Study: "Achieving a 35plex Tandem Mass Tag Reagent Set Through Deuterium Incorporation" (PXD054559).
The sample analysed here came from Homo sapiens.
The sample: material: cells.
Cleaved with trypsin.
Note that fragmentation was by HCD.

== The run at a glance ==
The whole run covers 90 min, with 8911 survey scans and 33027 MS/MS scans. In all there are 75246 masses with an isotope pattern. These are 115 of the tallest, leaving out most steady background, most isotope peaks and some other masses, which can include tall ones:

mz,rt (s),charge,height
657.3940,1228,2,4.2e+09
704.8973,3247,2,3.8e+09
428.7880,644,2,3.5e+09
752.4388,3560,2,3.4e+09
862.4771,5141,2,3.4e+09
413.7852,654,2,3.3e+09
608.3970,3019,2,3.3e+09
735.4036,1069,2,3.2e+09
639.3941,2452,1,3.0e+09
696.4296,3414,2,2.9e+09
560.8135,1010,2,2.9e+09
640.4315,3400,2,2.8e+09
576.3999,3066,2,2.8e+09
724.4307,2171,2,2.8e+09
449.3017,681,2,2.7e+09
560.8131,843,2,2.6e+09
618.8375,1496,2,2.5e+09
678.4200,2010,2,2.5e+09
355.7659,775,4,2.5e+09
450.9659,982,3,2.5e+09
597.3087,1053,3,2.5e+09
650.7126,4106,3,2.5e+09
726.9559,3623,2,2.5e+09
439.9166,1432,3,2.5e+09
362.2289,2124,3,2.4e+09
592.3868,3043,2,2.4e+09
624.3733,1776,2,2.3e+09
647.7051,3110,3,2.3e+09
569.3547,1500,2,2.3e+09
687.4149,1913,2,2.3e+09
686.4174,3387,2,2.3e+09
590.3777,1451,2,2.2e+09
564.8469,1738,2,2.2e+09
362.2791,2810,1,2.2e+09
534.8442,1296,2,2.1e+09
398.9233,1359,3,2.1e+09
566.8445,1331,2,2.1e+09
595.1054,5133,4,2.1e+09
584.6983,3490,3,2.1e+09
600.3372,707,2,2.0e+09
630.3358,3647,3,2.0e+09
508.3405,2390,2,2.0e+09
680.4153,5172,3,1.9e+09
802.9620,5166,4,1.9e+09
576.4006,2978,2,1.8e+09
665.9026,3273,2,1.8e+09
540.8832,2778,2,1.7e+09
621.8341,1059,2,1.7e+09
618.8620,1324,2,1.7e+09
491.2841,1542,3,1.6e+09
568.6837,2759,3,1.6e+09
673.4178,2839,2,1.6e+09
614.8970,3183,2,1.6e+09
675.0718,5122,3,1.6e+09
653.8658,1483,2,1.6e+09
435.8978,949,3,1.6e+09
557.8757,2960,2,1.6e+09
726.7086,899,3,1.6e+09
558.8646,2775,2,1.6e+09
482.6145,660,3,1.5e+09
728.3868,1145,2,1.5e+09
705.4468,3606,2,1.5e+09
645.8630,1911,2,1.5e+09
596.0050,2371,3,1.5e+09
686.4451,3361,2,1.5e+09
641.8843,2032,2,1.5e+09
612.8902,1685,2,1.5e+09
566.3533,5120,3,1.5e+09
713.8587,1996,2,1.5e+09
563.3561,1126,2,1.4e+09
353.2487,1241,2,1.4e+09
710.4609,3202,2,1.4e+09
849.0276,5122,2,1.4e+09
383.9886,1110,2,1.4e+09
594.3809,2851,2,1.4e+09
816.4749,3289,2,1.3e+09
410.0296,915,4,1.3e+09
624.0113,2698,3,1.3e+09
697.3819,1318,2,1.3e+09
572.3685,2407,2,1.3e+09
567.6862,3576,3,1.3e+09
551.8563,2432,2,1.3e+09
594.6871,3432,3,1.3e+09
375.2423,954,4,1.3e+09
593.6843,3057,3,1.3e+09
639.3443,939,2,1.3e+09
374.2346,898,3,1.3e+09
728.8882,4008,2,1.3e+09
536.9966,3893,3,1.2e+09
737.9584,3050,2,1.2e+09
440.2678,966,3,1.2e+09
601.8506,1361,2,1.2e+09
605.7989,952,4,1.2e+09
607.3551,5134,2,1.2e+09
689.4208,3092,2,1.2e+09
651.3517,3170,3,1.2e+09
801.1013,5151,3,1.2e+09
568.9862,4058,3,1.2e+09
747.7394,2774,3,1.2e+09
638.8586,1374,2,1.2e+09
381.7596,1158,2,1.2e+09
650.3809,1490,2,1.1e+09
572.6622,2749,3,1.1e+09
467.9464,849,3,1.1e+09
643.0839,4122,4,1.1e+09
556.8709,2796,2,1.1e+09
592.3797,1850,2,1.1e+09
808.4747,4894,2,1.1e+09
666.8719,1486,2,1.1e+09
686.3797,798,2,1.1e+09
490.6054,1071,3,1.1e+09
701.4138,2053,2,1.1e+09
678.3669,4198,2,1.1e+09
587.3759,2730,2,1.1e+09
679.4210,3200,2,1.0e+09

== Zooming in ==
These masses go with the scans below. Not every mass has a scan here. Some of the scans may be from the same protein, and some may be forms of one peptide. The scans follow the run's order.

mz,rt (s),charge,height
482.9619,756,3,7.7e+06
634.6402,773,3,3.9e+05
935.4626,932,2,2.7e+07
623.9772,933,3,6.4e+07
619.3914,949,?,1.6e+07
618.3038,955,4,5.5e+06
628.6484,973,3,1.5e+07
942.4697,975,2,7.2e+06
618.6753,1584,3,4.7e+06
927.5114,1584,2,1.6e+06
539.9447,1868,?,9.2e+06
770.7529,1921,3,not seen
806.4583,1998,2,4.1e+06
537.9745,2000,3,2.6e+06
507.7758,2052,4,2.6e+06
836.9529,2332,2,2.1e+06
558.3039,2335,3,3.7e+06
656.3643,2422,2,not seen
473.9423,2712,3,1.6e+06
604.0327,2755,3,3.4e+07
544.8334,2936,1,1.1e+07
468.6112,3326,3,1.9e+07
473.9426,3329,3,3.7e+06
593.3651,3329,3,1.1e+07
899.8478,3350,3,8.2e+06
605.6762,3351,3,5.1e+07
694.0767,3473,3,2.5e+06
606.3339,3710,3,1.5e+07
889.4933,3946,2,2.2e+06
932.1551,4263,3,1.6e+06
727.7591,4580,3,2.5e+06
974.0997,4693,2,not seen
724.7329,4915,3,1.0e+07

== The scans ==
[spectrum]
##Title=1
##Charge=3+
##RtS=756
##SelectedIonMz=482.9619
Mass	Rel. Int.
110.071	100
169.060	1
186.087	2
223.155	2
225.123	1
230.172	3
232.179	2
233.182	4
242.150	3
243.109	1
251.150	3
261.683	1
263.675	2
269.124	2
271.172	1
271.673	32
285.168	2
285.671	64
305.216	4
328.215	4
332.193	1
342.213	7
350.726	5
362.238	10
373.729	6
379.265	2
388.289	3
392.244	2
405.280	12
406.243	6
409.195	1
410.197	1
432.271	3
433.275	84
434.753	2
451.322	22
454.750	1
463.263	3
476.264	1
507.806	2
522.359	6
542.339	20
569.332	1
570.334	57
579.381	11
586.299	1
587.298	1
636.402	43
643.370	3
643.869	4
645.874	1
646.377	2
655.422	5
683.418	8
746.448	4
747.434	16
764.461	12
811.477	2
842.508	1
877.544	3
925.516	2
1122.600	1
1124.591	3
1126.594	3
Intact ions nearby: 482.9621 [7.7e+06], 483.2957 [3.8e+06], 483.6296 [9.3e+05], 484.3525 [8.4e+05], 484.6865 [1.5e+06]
Peptide: [+304.2071]-GAHLQGGAK[+304.2071]
Probability: 99%
What each peak is: 451.322: y(1) | 522.359: y(2) | 261.683: y(2)^2+ | 579.381: y(3) | 636.402: y(4) | 764.461: y(5) | 877.544: y(6) | 507.806: y(7)^2+ | 362.238: b(1) | 433.275: b(2) | 570.334: b(3) | 285.671: b(3)^2+ | 683.418: b(4) | 342.213: b(4)^2+ | 811.477: b(5) | 406.243: b(5)^2+ | 434.753: b(6)^2+ | 925.516: b(7) | 463.263: b(7)^2+ | 747.434: y(5)-NH3 | 454.750: b(7)-NH3^2+ | 405.280: a(2) | 542.339: a(3) | 655.422: a(4) | 186.087: QG internal | 223.155: HL-CO internal | 242.150: LQ internal | 243.109: QGG internal | 251.150: HL internal | 110.071: Imm-H | 305.216: whole tag

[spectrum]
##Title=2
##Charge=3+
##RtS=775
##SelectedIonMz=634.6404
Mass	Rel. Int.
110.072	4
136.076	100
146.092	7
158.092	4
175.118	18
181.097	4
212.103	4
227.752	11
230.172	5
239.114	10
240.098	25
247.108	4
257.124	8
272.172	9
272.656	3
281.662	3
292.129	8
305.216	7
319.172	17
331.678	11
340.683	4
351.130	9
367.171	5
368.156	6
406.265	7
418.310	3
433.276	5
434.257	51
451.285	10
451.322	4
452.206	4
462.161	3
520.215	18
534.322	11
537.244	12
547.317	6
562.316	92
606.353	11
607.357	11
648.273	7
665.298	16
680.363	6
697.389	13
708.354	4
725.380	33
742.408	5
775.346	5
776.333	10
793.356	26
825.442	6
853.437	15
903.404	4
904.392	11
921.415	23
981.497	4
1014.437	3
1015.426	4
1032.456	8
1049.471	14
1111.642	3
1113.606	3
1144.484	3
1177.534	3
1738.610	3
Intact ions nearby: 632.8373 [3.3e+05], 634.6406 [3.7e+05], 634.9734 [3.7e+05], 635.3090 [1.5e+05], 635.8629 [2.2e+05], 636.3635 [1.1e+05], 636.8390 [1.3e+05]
Peptide: [+304.2071]-EQYQQQQQW[+31.9898]GSR
Probability: 90%
What each peak is: 175.118: y(1) | 319.172: y(3) | 537.244: y(4) | 665.298: y(5) | 793.356: y(6) | 921.415: y(7) | 1049.471: y(8) | 1177.534: y(9) | 434.257: b(1) | 562.316: b(2) | 725.380: b(3) | 853.437: b(4) | 981.497: b(5) | 158.092: y(1)-NH3 | 520.215: y(4)-NH3 | 648.273: y(5)-NH3 | 775.346: y(6)-H2O | 776.333: y(6)-NH3 | 903.404: y(7)-H2O | 904.392: y(7)-NH3 | 452.206: y(7)-H2O^2+ | 1032.456: y(8)-NH3 | 708.354: b(3)-NH3 | 406.265: a(1) | 534.322: a(2) | 697.389: a(3) | 825.442: a(4) | 257.124: QQ internal | 292.129: QY internal | 136.076: Imm-Y | 305.216: whole tag

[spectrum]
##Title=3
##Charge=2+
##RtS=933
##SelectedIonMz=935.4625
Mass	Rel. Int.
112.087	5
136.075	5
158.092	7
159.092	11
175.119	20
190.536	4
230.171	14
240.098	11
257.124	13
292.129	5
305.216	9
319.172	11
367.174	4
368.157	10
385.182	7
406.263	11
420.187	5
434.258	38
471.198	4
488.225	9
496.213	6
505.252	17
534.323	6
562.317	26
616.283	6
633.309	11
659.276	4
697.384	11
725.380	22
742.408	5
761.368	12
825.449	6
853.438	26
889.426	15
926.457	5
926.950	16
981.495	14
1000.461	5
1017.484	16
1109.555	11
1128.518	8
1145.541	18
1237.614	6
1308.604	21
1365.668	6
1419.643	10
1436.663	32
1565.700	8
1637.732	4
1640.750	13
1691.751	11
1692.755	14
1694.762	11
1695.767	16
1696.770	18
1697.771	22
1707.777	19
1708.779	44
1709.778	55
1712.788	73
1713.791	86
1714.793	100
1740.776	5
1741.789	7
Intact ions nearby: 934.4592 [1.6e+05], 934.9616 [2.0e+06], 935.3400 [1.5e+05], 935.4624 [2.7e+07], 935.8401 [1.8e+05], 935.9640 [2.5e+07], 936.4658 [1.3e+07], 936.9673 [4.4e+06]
Relative to scan 2, this peptide measures about 31.99 Da lighter. Shared peaks include scan 2's b(1), b(2), b(3), b(4), b(5), y(1) and y(3). Shifted by that mass: that scan's y(4) to 505.252, y(5) to 633.309, y(6) to 761.368, y(7) to 889.426, y(8) to 1017.484.
Peptide: [+304.2071]-EQYQQQQQWGSR
Probability: 99%
What each peak is: 175.119: y(1) | 319.172: y(3) | 505.252: y(4) | 633.309: y(5) | 761.368: y(6) | 889.426: y(7) | 1017.484: y(8) | 1145.541: y(9) | 1308.604: y(10) | 1436.663: y(11) | 434.258: b(1) | 562.317: b(2) | 725.380: b(3) | 853.438: b(4) | 981.495: b(5) | 1109.555: b(6) | 1237.614: b(7) | 1365.668: b(8) | 158.092: y(1)-NH3 | 488.225: y(4)-NH3 | 616.283: y(5)-NH3 | 1000.461: y(8)-NH3 | 1128.518: y(9)-NH3 | 1419.643: y(11)-NH3 | 406.263: a(1) | 534.323: a(2) | 697.384: a(3) | 926.457: p-H2O^2+ | 926.950: p-NH3^2+ | 257.124: QQ internal | 292.129: QY internal | 385.182: QQQ internal | 420.187: QYQ internal | 112.087: Imm-R-NH3 | 136.075: Imm-Y | 159.092: Imm-W | 305.216: whole tag

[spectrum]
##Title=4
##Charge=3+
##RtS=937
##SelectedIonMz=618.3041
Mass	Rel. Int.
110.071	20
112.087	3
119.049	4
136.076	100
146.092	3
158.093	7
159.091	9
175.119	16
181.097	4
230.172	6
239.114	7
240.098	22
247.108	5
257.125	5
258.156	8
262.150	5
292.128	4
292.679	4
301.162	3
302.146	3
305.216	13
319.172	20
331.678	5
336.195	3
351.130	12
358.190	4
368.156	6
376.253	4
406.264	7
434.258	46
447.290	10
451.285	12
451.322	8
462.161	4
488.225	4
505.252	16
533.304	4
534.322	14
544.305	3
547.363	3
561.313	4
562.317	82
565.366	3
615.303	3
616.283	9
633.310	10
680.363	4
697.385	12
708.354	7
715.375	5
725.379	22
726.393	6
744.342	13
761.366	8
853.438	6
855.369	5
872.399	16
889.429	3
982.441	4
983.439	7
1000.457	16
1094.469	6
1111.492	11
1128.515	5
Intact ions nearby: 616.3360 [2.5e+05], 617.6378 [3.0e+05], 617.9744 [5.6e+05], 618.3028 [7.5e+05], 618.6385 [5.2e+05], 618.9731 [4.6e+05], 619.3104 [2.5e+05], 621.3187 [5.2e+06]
Peptide: no peptide assigned

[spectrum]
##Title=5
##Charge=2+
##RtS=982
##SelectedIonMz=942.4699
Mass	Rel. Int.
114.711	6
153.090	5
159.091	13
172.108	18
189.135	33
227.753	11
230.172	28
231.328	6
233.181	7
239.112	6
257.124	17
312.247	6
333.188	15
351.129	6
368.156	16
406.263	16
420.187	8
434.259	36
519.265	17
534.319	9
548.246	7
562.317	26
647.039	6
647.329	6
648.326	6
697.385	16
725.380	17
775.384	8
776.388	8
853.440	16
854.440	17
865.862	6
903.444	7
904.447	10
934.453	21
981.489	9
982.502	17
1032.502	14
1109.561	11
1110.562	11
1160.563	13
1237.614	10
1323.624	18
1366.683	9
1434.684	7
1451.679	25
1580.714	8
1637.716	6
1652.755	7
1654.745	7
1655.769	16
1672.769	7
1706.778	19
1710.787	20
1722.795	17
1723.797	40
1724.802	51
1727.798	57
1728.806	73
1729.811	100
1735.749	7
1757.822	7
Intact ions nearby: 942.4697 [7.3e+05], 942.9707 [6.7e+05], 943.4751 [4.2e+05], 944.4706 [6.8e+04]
Relative to scan 3, this peptide measures about 14.01 Da heavier. Recurring here: scan 3's b(1), b(2), b(3), b(4), b(5), b(6) and b(7). Moved by the same mass: scan 3's y(1) to 189.135, y(3) to 333.188, y(4) to 519.265, y(5) to 647.329, y(6) to 775.384.
Peptide: [+304.2071]-EQYQQQQQWGSR[+14.0157]
Probability: 90%
What each peak is: 189.135: y(1) | 333.188: y(3) | 519.265: y(4) | 647.329: y(5) | 775.384: y(6) | 903.444: y(7) | 434.259: b(1) | 562.317: b(2) | 725.380: b(3) | 853.440: b(4) | 981.489: b(5) | 1109.561: b(6) | 1237.614: b(7) | 172.108: y(1)-NH3 | 406.263: a(1) | 534.319: a(2) | 697.385: a(3) | 420.187: QYQ internal | 548.246: QYQQ internal | 159.091: Imm-W | 1110.562: b(6) iso1

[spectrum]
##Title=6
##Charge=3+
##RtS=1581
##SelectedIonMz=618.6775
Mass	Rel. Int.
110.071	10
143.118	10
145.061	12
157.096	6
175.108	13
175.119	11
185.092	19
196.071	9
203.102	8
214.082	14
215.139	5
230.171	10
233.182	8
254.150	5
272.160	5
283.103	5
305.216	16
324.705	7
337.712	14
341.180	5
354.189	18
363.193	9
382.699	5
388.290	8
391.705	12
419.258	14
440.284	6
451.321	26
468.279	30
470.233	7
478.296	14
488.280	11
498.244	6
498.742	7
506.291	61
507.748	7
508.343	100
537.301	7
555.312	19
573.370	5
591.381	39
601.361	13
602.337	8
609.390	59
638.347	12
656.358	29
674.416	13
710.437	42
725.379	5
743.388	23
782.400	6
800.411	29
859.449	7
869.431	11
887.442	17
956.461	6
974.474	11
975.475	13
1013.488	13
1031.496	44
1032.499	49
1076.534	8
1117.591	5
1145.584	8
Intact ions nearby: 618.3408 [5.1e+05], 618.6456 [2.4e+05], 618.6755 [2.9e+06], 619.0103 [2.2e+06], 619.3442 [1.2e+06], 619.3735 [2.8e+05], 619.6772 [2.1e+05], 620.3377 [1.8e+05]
Peptide: [+304.2071]-YSTSGSSGLTTGK[+304.2071]
Probability: 99%
What each peak is: 451.321: y(1) | 508.343: y(2) | 609.390: y(3) | 710.437: y(4) | 468.279: b(1) | 555.312: b(2) | 656.358: b(3) | 743.388: b(4) | 800.411: b(5) | 887.442: b(6) | 974.474: b(7) | 1031.496: b(8) | 591.381: y(3)-H2O | 537.301: b(2)-H2O | 638.347: b(3)-H2O | 725.379: b(4)-H2O | 782.400: b(5)-H2O | 869.431: b(6)-H2O | 956.461: b(7)-H2O | 1013.488: b(8)-H2O | 440.284: a(1) | 859.449: a(6) | 145.061: SG internal | 175.108: TT-CO internal | 185.092: TT-H2O internal | 203.102: TT internal | 215.139: LT internal | 254.150: GLT-H2O internal | 272.160: GLT internal | 305.216: whole tag | 975.475: b(7) iso1 | 1032.499: b(8) iso1

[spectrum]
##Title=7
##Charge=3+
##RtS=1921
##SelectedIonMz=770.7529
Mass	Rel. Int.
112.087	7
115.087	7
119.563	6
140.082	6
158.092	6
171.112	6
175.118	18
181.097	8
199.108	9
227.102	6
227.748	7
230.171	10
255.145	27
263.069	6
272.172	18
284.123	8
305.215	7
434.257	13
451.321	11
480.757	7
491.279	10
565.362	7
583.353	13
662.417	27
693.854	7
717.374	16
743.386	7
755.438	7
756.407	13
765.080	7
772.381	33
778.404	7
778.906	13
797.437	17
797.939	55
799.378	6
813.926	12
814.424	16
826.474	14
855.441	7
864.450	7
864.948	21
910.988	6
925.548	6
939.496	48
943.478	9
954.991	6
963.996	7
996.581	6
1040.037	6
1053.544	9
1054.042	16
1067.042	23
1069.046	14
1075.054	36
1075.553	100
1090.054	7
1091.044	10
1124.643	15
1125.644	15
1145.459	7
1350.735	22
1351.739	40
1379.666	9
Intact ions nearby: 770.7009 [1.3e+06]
Peptide: [+304.2071]-EGPESRPEGAAVAATPTLPR
Probability: 99%
What each peak is: 175.118: y(1) | 272.172: y(2) | 583.353: y(5) | 755.438: y(7) | 826.474: y(8) | 925.548: y(9) | 996.581: y(10) | 1124.643: y(12) | 1350.735: y(14) | 797.437: y(16)^2+ | 434.257: b(1) | 491.279: b(2) | 717.374: b(4) | 480.757: b(6)^2+ | 778.404: b(13)^2+ | 813.926: b(14)^2+ | 864.450: b(15)^2+ | 158.092: y(1)-NH3 | 255.145: y(2)-NH3 | 943.478: b(6)-NH3 | 855.441: b(15)-H2O^2+ | 954.991: b(17)-NH3^2+ | 765.080: p-NH3^3+ | 284.123: GPE internal | 112.087: Imm-R-NH3 | 305.215: whole tag | 814.424: b(14)^2+ iso1 | 1125.644: y(12) iso1

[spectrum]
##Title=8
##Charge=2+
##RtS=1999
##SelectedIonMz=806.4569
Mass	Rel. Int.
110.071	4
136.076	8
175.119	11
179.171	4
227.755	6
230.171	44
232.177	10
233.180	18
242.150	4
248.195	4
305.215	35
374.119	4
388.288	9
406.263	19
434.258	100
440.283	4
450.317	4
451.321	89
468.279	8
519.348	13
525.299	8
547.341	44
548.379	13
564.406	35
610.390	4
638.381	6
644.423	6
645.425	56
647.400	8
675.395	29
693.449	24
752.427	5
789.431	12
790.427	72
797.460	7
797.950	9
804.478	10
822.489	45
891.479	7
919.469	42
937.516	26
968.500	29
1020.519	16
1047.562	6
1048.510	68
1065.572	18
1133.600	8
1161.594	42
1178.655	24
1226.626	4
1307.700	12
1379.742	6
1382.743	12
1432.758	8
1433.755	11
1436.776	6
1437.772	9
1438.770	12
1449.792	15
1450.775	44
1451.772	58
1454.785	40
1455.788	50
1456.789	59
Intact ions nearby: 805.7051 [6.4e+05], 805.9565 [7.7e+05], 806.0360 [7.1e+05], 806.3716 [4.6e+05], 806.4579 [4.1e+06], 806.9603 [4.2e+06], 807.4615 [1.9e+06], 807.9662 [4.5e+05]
Peptide: [+304.2071]-EIQDEELK[+304.2071]
Probability: 99%
What each peak is: 451.321: y(1) | 564.406: y(2) | 693.449: y(3) | 822.489: y(4) | 937.516: y(5) | 1065.572: y(6) | 1178.655: y(7) | 434.258: b(1) | 547.341: b(2) | 675.395: b(3) | 790.427: b(4) | 919.469: b(5) | 1048.510: b(6) | 1161.594: b(7) | 804.478: y(4)-H2O | 1047.562: y(6)-H2O | 406.263: a(1) | 519.348: a(2) | 647.400: a(3) | 891.479: a(5) | 1020.519: a(6) | 1133.600: a(7) | 797.460: p-H2O^2+ | 797.950: p-NH3^2+ | 242.150: IQ internal | 374.119: DEE internal | 305.215: whole tag

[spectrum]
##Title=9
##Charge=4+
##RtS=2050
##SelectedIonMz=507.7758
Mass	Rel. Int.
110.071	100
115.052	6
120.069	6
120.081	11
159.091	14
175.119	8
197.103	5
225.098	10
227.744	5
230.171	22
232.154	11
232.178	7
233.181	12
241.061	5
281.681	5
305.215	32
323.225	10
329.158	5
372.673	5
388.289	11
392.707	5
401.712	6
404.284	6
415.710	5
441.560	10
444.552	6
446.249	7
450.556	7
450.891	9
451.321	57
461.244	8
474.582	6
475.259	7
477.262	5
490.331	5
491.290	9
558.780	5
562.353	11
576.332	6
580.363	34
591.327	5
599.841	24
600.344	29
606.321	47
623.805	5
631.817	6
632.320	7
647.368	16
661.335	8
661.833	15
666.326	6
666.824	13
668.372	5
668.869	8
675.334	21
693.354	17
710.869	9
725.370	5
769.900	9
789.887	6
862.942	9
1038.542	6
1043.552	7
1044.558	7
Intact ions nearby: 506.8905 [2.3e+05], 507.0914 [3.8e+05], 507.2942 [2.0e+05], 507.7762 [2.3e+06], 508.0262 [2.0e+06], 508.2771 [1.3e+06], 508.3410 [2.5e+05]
Peptide: [+304.2071]-WDSHFRESVEK[+304.2071]
Probability: 99%
What each peak is: 451.321: y(1) | 580.363: y(2) | 599.841: y(7)^2+ | 668.372: y(8)^2+ | 491.290: b(1) | 606.321: b(2) | 693.354: b(3) | 415.710: b(4)^2+ | 631.817: b(7)^2+ | 675.334: b(8)^2+ | 450.556: b(8)^3+ | 562.353: y(2)-H2O | 281.681: y(2)-H2O^2+ | 591.327: y(7)-NH3^2+ | 558.780: b(6)-NH3^2+ | 666.326: b(8)-H2O^2+ | 666.824: b(8)-NH3^2+ | 197.103: SH-CO internal | 225.098: SH internal | 110.071: Imm-H | 120.081: Imm-F | 159.091: Imm-W | 305.215: whole tag | 450.891: b(8)^3+ iso1 | 600.344: y(7)^2+ iso1 | 632.320: b(7)^2+ iso1 | 668.869: y(8)^2+ iso1

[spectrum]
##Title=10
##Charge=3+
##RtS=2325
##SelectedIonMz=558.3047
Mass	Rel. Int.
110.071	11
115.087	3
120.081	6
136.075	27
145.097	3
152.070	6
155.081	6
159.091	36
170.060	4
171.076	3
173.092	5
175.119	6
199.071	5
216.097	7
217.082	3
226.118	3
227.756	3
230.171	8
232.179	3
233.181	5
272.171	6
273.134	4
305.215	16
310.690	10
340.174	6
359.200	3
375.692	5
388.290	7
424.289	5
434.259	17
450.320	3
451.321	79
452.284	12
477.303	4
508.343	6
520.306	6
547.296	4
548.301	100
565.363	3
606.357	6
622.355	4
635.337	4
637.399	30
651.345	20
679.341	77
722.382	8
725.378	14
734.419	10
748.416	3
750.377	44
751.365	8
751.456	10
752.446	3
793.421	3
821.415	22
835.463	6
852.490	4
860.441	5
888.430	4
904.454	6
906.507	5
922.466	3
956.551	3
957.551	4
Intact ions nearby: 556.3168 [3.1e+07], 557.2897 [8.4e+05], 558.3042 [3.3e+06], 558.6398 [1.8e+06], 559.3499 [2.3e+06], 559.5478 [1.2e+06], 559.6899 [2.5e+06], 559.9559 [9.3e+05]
Peptide: [+304.2071]-ENMAATNWK[+304.2071]
Probability: 99%
What each peak is: 451.321: y(1) | 637.399: y(2) | 852.490: y(4) | 434.259: b(1) | 548.301: b(2) | 679.341: b(3) | 750.377: b(4) | 821.415: b(5) | 922.466: b(6) | 310.690: y(2)-NH3^2+ | 734.419: y(3)-NH3 | 835.463: y(4)-NH3 | 906.507: y(5)-NH3 | 904.454: b(6)-H2O | 520.306: a(2) | 651.345: a(3) | 722.382: a(4) | 793.421: a(5) | 145.097: AT-CO internal | 155.081: AT-H2O internal | 173.092: AT internal | 216.097: TN internal | 159.091: Imm-W | 305.215: whole tag

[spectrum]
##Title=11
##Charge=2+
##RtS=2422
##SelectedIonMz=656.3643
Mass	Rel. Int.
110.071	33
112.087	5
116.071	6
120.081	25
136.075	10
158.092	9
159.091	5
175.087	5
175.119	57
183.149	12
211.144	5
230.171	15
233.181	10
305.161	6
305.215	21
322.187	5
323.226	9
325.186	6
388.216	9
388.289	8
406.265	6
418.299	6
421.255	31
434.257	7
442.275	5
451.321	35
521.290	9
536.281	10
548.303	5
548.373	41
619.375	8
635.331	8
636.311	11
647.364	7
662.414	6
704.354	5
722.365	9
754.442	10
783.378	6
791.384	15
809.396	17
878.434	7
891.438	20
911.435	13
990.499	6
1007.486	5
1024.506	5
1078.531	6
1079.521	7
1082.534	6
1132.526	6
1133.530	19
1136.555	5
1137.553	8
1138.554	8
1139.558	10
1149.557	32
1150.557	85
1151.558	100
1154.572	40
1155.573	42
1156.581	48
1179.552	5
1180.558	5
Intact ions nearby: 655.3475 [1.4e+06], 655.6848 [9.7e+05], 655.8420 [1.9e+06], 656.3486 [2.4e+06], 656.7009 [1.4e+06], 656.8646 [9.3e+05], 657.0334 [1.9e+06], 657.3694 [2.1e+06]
Peptide: [+304.2071]-NGC[+57.0215]FQLIR
Probability: 90%
What each peak is: 175.119: y(1) | 636.311: b(3) | 783.378: b(4) | 911.435: b(5) | 158.092: y(1)-NH3 | 1007.486: b(6)-NH3 | 112.087: Imm-R-NH3 | 120.081: Imm-F | 305.215: whole tag
Likely also present: [+304.2071]-TDNSSLSSPLNPK[+304.2071]/3 at m/z 656.70, with 451.321: y(1) | 521.290: b(2) | 548.373: y(2) | 635.331: b(3) | 662.414: y(3) | 722.365: b(4) | 809.396: b(5)

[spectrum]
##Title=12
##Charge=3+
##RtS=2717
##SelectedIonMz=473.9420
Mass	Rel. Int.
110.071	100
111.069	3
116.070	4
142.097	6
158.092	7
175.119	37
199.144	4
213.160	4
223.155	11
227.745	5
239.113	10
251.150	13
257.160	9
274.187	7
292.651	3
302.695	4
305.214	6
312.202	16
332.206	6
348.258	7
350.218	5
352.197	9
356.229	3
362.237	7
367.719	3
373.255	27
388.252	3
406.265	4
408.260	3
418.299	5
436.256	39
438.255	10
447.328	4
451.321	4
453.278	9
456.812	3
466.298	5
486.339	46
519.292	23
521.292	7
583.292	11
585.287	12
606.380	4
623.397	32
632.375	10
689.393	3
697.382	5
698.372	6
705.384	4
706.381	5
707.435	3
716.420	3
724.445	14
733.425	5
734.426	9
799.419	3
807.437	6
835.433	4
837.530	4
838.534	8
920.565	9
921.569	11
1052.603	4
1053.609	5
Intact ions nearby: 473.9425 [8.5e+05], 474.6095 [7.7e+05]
Peptide: [+304.2071]-MM[+15.9949]LTHLVVR
Probability: 95%
What each peak is: 175.119: y(1) | 274.187: y(2) | 373.255: y(3) | 486.339: y(4) | 623.397: y(5) | 312.202: y(5)^2+ | 724.445: y(6) | 837.530: y(7) | 436.256: b(1) | 583.292: b(2) | 158.092: y(1)-NH3 | 257.160: y(2)-NH3 | 356.229: y(3)-NH3 | 920.565: y(8)-CH4SO | 519.292: b(2)-CH4SO | 632.375: b(3)-CH4SO | 733.425: b(4)-CH4SO | 408.260: a(1) | 199.144: VV internal | 213.160: LV internal | 223.155: HL-CO internal | 239.113: TH internal | 251.150: HL internal | 350.218: HLV internal | 352.197: LTH internal | 110.071: Imm-H | 305.214: whole tag

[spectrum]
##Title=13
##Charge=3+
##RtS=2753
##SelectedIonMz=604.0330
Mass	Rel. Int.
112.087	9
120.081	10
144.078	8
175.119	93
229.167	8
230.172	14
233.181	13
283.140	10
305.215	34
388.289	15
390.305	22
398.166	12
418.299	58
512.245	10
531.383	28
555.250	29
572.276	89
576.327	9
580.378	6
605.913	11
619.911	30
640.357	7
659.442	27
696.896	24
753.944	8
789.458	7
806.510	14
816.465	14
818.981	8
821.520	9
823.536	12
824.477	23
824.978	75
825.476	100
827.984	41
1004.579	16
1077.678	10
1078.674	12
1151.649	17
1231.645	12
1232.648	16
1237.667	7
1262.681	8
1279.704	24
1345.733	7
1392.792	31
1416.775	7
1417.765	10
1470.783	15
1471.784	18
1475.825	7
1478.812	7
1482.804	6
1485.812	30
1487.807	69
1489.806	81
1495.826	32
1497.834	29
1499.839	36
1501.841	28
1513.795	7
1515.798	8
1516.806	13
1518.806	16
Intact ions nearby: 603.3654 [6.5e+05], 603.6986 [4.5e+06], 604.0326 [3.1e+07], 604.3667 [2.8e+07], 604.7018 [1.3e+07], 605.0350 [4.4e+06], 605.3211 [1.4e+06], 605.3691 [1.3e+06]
Peptide: [+304.2071]-IIQFK[+304.2071]PGQDR
Probability: 99%
What each peak is: 175.119: y(1) | 572.276: y(5) | 1004.579: y(6) | 1151.649: y(7) | 576.327: y(7)^2+ | 1279.704: y(8) | 640.357: y(8)^2+ | 1392.792: y(9) | 696.896: y(9)^2+ | 418.299: b(1) | 531.383: b(2) | 659.442: b(3) | 806.510: b(4) | 619.911: b(5)^2+ | 555.250: y(5)-NH3 | 1262.681: y(8)-NH3 | 390.305: a(1) | 283.140: PGQ internal | 398.166: PGQD internal | 821.520: IQFK[+304.2071] internal | 112.087: Imm-R-NH3 | 120.081: Imm-F | 305.215: whole tag

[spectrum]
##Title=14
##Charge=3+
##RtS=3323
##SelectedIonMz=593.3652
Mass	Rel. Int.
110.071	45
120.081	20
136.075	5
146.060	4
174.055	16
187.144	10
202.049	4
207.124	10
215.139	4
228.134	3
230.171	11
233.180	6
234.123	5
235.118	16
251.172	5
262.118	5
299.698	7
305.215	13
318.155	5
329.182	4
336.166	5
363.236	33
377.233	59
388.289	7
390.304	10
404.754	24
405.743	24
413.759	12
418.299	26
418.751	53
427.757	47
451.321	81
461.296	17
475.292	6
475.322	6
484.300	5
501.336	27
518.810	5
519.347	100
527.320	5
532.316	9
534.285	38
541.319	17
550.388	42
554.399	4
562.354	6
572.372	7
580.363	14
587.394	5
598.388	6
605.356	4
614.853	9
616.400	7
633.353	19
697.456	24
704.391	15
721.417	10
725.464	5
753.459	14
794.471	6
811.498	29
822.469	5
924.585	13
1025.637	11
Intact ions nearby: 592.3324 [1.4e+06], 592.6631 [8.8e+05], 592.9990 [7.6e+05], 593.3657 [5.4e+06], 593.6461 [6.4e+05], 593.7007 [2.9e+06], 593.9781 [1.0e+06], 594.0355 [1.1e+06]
Peptide: [+304.2071]-ITPHTLNFVK[+304.2071]
Probability: 99%
What each peak is: 451.321: y(1) | 550.388: y(2) | 697.456: y(3) | 811.498: y(4) | 924.585: y(5) | 1025.637: y(6) | 418.299: b(1) | 519.347: b(2) | 616.400: b(3) | 753.459: b(4) | 377.233: b(4)^2+ | 427.757: b(5)^2+ | 484.300: b(6)^2+ | 541.319: b(7)^2+ | 614.853: b(8)^2+ | 794.471: y(4)-NH3 | 501.336: b(2)-H2O | 598.388: b(3)-H2O | 418.751: b(5)-H2O^2+ | 475.292: b(6)-H2O^2+ | 532.316: b(7)-H2O^2+ | 390.304: a(1) | 725.464: a(4) | 187.144: TL-CO internal | 207.124: PH-CO internal | 215.139: TL internal | 228.134: LN internal | 234.123: NF-CO internal | 235.118: PH internal | 262.118: NF internal | 318.155: TPH-H2O internal | 329.182: TLN internal | 336.166: TPH internal | 110.071: Imm-H | 120.081: Imm-F | 305.215: whole tag

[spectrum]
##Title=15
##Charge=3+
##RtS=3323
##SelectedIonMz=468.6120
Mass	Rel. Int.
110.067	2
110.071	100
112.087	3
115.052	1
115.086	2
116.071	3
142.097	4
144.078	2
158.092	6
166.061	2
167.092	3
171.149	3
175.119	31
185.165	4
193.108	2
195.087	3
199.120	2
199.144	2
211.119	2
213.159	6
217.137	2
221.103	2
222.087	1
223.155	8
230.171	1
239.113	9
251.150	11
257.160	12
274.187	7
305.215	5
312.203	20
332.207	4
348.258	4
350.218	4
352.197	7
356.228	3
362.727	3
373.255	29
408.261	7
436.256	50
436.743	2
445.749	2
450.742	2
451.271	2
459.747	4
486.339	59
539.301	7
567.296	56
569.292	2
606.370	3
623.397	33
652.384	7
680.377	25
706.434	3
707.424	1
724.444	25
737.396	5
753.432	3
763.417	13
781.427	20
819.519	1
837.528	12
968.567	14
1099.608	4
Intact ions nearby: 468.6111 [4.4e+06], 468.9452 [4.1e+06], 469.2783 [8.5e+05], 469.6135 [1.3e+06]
Against scan 12, this peptide measures about 15.99 Da lighter. The peaks in common include scan 12's y(1), y(2), y(3), y(4), y(5), y(5)^2+, y(6) and y(7). Shifted by that mass: that scan's b(2) to 567.296.
Peptide: [+304.2071]-MMLTHLVVR
Probability: 99%
What each peak is: 175.119: y(1) | 274.187: y(2) | 373.255: y(3) | 486.339: y(4) | 623.397: y(5) | 312.203: y(5)^2+ | 724.444: y(6) | 362.727: y(6)^2+ | 837.528: y(7) | 968.567: y(8) | 436.256: b(1) | 567.296: b(2) | 680.377: b(3) | 781.427: b(4) | 459.747: b(5)^2+ | 158.092: y(1)-NH3 | 257.160: y(2)-NH3 | 356.228: y(3)-NH3 | 606.370: y(5)-NH3 | 706.434: y(6)-H2O | 707.424: y(6)-NH3 | 819.519: y(7)-H2O | 763.417: b(4)-H2O | 450.742: b(5)-H2O^2+ | 408.261: a(1) | 539.301: a(2) | 652.384: a(3) | 753.432: a(4) | 171.149: VV-CO internal | 185.165: LV-CO internal | 199.144: VV internal | 211.119: TH-CO internal | 213.159: LV internal | 221.103: TH-H2O internal | 223.155: HL-CO internal | 239.113: TH internal | 251.150: HL internal | 350.218: HLV internal | 352.197: LTH internal | 110.071: Imm-H | 112.087: Imm-R-NH3 | 305.215: whole tag

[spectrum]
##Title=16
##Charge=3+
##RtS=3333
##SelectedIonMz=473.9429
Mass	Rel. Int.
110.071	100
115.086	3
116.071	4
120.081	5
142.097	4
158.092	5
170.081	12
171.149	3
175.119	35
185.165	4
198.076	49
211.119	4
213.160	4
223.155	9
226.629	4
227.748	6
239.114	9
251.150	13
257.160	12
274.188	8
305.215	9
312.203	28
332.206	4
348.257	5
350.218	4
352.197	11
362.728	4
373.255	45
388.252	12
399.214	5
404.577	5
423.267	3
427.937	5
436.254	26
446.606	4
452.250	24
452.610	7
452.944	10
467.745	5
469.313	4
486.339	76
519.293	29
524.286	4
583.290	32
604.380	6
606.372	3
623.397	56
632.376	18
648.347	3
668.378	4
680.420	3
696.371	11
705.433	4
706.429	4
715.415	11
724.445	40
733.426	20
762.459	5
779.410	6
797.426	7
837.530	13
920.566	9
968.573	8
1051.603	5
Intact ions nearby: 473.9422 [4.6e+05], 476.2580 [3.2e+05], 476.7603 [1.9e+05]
The same precursor as scan 12, but 10 min later. A modification may sit on another residue here, which would move the fragments between the two sites. Recurring here: that scan's y(1), y(2), y(3), y(4), y(5), y(5)^2+, y(6) and y(7).
Peptide: [+304.2071]-M[+15.9949]MLTHLVVR
Probability: 98%
What each peak is: 175.119: y(1) | 274.188: y(2) | 373.255: y(3) | 486.339: y(4) | 623.397: y(5) | 312.203: y(5)^2+ | 724.445: y(6) | 362.728: y(6)^2+ | 837.530: y(7) | 968.573: y(8) | 452.250: b(1) | 583.290: b(2) | 696.371: b(3) | 797.426: b(4) | 467.745: b(5)^2+ | 524.286: b(6)^2+ | 158.092: y(1)-NH3 | 257.160: y(2)-NH3 | 469.313: y(4)-NH3 | 606.372: y(5)-NH3 | 706.429: y(6)-H2O | 519.293: b(2)-CH4SO | 632.376: b(3)-CH4SO | 733.426: b(4)-CH4SO | 779.410: b(4)-H2O | 668.378: a(3) | 452.610: p-CH4SO^3+ | 185.165: LV-CO internal | 211.119: TH-CO internal | 213.160: LV internal | 223.155: HL-CO internal | 239.114: TH internal | 251.150: HL internal | 350.218: HLV internal | 352.197: LTH internal | 110.071: Imm-H | 305.215: whole tag | 452.944: p-CH4SO^3+ iso1

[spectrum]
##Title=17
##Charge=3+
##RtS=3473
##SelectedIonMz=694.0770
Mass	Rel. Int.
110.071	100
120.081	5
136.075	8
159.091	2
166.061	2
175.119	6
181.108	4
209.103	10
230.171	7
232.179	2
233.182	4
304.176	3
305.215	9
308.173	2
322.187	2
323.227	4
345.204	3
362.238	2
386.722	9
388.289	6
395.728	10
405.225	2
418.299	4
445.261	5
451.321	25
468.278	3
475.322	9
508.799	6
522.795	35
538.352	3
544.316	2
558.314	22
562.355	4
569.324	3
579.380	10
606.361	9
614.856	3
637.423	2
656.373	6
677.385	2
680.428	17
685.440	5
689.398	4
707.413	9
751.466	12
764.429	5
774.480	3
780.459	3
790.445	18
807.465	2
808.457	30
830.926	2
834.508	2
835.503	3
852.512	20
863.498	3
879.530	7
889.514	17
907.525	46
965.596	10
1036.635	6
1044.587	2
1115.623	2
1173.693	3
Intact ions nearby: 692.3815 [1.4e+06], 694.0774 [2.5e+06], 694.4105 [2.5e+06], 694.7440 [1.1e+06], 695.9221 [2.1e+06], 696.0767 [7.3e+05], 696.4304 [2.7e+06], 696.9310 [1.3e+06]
Peptide: [+304.2071]-GLMTTVHAITATQK[+304.2071]
Probability: 99%
What each peak is: 451.321: y(1) | 579.380: y(2) | 680.428: y(3) | 751.466: y(4) | 852.512: y(5) | 965.596: y(6) | 1036.635: y(7) | 1173.693: y(8) | 362.238: b(1) | 475.322: b(2) | 606.361: b(3) | 707.413: b(4) | 808.457: b(5) | 907.525: b(6) | 1044.587: b(7) | 522.795: b(7)^2+ | 1115.623: b(8) | 558.314: b(8)^2+ | 614.856: b(9)^2+ | 562.355: y(2)-NH3 | 834.508: y(5)-H2O | 689.398: b(4)-H2O | 790.445: b(5)-H2O | 889.514: b(6)-H2O | 656.373: b(10)-H2O^2+ | 780.459: a(5) | 879.530: a(6) | 181.108: HA-CO internal | 209.103: HA internal | 308.173: VHA internal | 322.187: HAI internal | 110.071: Imm-H | 305.215: whole tag

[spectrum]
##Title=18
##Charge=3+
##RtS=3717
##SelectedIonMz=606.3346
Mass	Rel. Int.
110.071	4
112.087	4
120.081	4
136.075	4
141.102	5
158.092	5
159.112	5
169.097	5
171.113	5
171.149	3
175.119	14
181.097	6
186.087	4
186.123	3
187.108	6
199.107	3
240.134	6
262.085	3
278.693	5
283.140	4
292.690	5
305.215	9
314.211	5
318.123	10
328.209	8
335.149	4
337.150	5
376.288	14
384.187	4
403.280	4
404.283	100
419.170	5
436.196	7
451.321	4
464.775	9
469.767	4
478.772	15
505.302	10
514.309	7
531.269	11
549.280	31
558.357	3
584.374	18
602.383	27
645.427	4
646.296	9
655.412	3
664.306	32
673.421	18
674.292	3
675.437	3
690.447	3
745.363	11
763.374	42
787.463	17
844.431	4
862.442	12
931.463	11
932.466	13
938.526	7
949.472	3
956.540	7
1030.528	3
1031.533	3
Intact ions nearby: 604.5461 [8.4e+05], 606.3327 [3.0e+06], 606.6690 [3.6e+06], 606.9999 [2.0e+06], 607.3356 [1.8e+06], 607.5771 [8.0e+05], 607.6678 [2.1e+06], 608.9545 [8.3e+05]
Peptide: unassigned

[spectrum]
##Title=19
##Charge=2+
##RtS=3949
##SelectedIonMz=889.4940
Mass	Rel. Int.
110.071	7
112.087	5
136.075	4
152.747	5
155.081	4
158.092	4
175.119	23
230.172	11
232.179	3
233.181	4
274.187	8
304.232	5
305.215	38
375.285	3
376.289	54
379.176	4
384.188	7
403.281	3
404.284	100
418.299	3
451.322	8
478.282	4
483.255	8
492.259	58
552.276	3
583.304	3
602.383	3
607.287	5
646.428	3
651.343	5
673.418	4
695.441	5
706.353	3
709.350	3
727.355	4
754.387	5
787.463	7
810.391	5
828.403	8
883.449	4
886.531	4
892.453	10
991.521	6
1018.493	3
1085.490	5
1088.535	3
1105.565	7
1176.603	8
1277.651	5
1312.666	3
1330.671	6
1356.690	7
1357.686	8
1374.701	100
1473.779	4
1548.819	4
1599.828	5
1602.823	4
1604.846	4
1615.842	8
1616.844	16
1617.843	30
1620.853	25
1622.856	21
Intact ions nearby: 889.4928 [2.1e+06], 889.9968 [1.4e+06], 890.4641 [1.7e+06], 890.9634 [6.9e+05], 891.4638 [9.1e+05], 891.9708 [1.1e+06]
Peptide: [+304.2071]-VPTANVSVVDLTCR
Probability: 99%
What each peak is: 175.119: y(1) | 379.176: y(3) | 492.259: y(4) | 607.287: y(5) | 706.353: y(6) | 892.453: y(8) | 991.521: y(9) | 1105.565: y(10) | 1176.603: y(11) | 1277.651: y(12) | 1374.701: y(13) | 404.284: b(1) | 602.383: b(3) | 673.418: b(4) | 787.463: b(5) | 886.531: b(6) | 158.092: y(1)-NH3 | 1088.535: y(10)-NH3 | 1356.690: y(13)-H2O | 1357.686: y(13)-NH3 | 376.289: a(1) | 384.188: PTAN internal | 483.255: PTANV internal | 112.087: Imm-R-NH3 | 305.215: whole tag

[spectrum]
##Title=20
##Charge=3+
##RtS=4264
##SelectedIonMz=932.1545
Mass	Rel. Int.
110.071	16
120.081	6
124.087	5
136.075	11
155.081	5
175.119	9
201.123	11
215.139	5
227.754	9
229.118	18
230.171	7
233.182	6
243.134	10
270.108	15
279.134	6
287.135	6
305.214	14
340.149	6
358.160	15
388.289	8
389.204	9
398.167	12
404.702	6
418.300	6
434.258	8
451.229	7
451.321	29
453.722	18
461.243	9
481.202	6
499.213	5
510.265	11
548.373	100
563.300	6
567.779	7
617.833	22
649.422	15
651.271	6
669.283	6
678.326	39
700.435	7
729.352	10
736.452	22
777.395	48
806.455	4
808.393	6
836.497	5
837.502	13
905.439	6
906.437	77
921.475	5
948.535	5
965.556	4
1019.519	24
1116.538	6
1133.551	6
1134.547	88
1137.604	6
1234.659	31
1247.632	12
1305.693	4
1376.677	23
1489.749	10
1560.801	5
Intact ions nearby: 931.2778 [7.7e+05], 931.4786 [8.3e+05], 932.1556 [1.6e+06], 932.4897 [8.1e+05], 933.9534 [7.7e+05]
Peptide: [+304.2071]-EEDVEIDIELAPGDQTSTPK[+304.2071]
Probability: 99%
What each peak is: 451.321: y(1) | 548.373: y(2) | 649.422: y(3) | 736.452: y(4) | 837.502: y(5) | 965.556: y(6) | 1137.604: y(8) | 1234.659: y(9) | 617.833: y(9)^2+ | 1305.693: y(10) | 434.258: b(1) | 563.300: b(2) | 678.326: b(3) | 777.395: b(4) | 906.437: b(5) | 1019.519: b(6) | 1134.547: b(7) | 1247.632: b(8) | 1376.677: b(9) | 1489.749: b(10) | 1560.801: b(11) | 948.535: y(6)-NH3 | 1116.538: b(7)-H2O | 155.081: PG internal | 201.123: VE-CO internal | 215.139: EI-CO internal | 229.118: VE internal | 243.134: EI internal | 270.108: PGD internal | 340.149: EID-H2O internal | 358.160: EID internal | 398.167: PGDQ internal | 499.213: PGDQT internal | 305.214: whole tag

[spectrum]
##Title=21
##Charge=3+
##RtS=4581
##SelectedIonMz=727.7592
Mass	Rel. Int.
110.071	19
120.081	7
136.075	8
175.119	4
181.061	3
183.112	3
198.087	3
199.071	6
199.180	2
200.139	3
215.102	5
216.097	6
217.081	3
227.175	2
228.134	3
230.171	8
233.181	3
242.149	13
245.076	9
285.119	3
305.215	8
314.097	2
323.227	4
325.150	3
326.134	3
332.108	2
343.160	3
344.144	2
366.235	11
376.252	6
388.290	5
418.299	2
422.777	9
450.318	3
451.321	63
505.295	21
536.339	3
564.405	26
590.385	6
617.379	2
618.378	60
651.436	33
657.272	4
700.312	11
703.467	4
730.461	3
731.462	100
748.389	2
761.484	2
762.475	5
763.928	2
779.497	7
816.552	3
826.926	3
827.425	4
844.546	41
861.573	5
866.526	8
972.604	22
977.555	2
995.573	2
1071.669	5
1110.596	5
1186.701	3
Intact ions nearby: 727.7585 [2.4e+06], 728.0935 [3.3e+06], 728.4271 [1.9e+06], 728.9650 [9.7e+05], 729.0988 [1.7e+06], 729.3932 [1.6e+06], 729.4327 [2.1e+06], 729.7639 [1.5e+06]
Peptide: [+304.2071]-AEILLQVDESQSIK[+304.2071]
Probability: 99%
What each peak is: 451.321: y(1) | 564.405: y(2) | 651.436: y(3) | 779.497: y(4) | 866.526: y(5) | 995.573: y(6) | 1110.596: y(7) | 376.252: b(1) | 505.295: b(2) | 618.378: b(3) | 731.462: b(4) | 844.546: b(5) | 972.604: b(6) | 1071.669: b(7) | 1186.701: b(8) | 761.484: y(4)-H2O | 762.475: y(4)-NH3 | 977.555: y(6)-H2O | 590.385: a(3) | 703.467: a(4) | 816.552: a(5) | 198.087: SQ-H2O internal | 199.071: ES-H2O internal | 199.180: IL-CO internal | 200.139: QV-CO internal | 215.102: VD internal | 216.097: SQ internal | 217.081: ES internal | 227.175: IL internal | 228.134: QV internal | 242.149: LQ internal | 245.076: DE internal | 314.097: DES-H2O internal | 326.134: VDE-H2O internal | 332.108: DES internal | 343.160: QVD internal | 344.144: VDE internal | 305.215: whole tag

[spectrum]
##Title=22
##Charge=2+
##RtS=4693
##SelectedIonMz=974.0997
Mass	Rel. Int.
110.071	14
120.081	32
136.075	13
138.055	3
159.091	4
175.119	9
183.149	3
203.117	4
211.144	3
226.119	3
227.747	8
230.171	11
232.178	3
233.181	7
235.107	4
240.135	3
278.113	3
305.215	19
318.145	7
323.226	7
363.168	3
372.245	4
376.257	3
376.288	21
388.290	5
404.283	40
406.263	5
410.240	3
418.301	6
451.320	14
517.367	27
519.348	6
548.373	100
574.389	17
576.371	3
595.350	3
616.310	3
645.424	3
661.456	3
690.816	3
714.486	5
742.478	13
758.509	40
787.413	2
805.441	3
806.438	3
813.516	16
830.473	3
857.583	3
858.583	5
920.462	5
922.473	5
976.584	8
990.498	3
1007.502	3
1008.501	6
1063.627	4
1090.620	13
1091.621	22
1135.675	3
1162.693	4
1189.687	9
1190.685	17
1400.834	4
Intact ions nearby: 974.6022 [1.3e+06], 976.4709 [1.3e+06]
Peptide: [+304.2071]-VLGPAAYNVPLPK[+304.2071]
Probability: 99%
What each peak is: 451.320: y(1) | 548.373: y(2) | 661.456: y(3) | 758.509: y(4) | 857.583: y(5) | 404.283: b(1) | 517.367: b(2) | 574.389: b(3) | 742.478: b(5) | 813.516: b(6) | 976.584: b(7) | 1090.620: b(8) | 1189.687: b(9) | 376.288: a(1) | 714.486: a(5) | 183.149: PL-CO internal | 211.144: PL internal | 226.119: GPA internal | 235.107: AY internal | 240.135: PAA internal | 278.113: YN internal | 616.310: PAAYNV internal | 136.075: Imm-Y | 305.215: whole tag

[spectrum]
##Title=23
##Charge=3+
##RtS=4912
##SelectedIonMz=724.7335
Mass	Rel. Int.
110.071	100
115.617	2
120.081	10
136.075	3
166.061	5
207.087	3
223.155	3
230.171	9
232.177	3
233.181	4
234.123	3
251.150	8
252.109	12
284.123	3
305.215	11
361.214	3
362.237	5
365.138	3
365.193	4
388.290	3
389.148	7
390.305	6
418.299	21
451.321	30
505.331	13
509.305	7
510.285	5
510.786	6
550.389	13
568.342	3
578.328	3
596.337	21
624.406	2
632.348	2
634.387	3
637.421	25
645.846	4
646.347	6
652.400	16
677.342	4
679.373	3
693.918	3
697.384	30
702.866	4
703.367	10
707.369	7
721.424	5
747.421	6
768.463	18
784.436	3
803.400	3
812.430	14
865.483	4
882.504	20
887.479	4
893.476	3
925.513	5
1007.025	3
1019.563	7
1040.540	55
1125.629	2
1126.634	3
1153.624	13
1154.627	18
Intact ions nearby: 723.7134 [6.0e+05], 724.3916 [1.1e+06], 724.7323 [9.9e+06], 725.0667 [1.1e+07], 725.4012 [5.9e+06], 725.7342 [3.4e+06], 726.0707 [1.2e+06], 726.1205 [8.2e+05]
Peptide: [+304.2071]-ISFC[+57.0215]LDIHNMSVK[+304.2071]
Probability: 99%
What each peak is: 451.321: y(1) | 550.389: y(2) | 637.421: y(3) | 768.463: y(4) | 882.504: y(5) | 1019.563: y(6) | 510.285: y(6)^2+ | 418.299: b(1) | 505.331: b(2) | 652.400: b(3) | 812.430: b(4) | 925.513: b(5) | 1040.540: b(6) | 1153.624: b(7) | 645.846: b(8)^2+ | 702.866: b(9)^2+ | 865.483: y(5)-NH3 | 634.387: b(3)-H2O | 390.305: a(1) | 624.406: a(3) | 784.436: a(4) | 1125.629: a(7) | 223.155: IH-CO internal | 251.150: IH internal | 252.109: HN internal | 365.193: IHN internal | 389.148: C[+57.0215]LD internal | 110.071: Imm-H | 120.081: Imm-F | 305.215: whole tag | 510.786: y(6)^2+ iso1 | 646.347: b(8)^2+ iso1 | 1126.634: a(7) iso1 | 1154.627: b(7) iso1

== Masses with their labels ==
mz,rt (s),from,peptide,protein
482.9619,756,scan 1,[+304.2071]-GAHLQGGAK[+304.2071],GAPDH
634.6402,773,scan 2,[+304.2071]-EQYQQQQQW[+31.9898]GSR,HNRNPD
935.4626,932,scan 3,[+304.2071]-EQYQQQQQWGSR,HNRNPD
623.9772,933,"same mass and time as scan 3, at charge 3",[+304.2071]-EQYQQQQQWGSR,HNRNPD
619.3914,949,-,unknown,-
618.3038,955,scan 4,unknown,-
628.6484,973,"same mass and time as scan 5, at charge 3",[+304.2071]-EQYQQQQQWGSR[+14.0157],HNRNPD
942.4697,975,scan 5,[+304.2071]-EQYQQQQQWGSR[+14.0157],HNRNPD
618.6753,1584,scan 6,[+304.2071]-YSTSGSSGLTTGK[+304.2071],IMMT
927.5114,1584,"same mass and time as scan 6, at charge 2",[+304.2071]-YSTSGSSGLTTGK[+304.2071],IMMT
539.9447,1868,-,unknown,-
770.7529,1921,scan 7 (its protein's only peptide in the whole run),[+304.2071]-EGPESRPEGAAVAATPTLPR,KLF13 (rests on one peptide)
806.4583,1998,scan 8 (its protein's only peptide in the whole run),[+304.2071]-EIQDEELK[+304.2071],AP5Z1 (rests on one peptide)
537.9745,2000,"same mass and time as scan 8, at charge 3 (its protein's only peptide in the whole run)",[+304.2071]-EIQDEELK[+304.2071],AP5Z1 (rests on one peptide)
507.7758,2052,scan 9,[+304.2071]-WDSHFRESVEK[+304.2071],IMMT
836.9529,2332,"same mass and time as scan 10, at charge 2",[+304.2071]-ENMAATNWK[+304.2071],TRRAP
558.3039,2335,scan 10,[+304.2071]-ENMAATNWK[+304.2071],TRRAP
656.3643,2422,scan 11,[+304.2071]-NGC[+57.0215]FQLIR,FBXW9
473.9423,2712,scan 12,[+304.2071]-MM[+15.9949]LTHLVVR,CHD4 (or a close relative)
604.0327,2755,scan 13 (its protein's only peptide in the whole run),[+304.2071]-IIQFK[+304.2071]PGQDR,GNPDA2 (rests on one peptide)
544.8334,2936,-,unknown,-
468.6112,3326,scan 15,[+304.2071]-MMLTHLVVR,CHD4 (or a close relative)
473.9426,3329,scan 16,[+304.2071]-M[+15.9949]MLTHLVVR,CHD4 (or a close relative)
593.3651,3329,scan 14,[+304.2071]-ITPHTLNFVK[+304.2071],TRRAP
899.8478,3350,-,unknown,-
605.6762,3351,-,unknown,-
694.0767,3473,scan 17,[+304.2071]-GLMTTVHAITATQK[+304.2071],GAPDH
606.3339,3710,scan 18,unknown,-
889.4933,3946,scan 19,[+304.2071]-VPTANVSVVDLTCR,GAPDH
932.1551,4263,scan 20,[+304.2071]-EEDVEIDIELAPGDQTSTPK[+304.2071],TRRAP
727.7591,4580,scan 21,[+304.2071]-AEILLQVDESQSIK[+304.2071],GKAP1
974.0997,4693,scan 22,[+304.2071]-VLGPAAYNVPLPK[+304.2071],IMMT
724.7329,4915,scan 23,[+304.2071]-ISFC[+57.0215]LDIHNMSVK[+304.2071],PSMD3

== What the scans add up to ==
- Scans 1, 17 and 19: 3 peptides of Glyceraldehyde-3-phosphate dehydrogenase (GAPDH, P04406). These scans cover residues 109-117, 173-186 and 235-248 of its 335 residues.
- Scans 6, 9 and 22: 3 peptides of MICOS complex subunit MIC60 (IMMT, Q16891). These scans cover residues 33-45, 67-77 and 89-101 of its 758 residues.
- Scans 10, 14 and 20: 3 peptides of Transformation/transcription domain-associated protein (TRRAP, Q9Y4A5). These scans cover residues 1683-1691, 2556-2575 and 3363-3372 of its 3859 residues.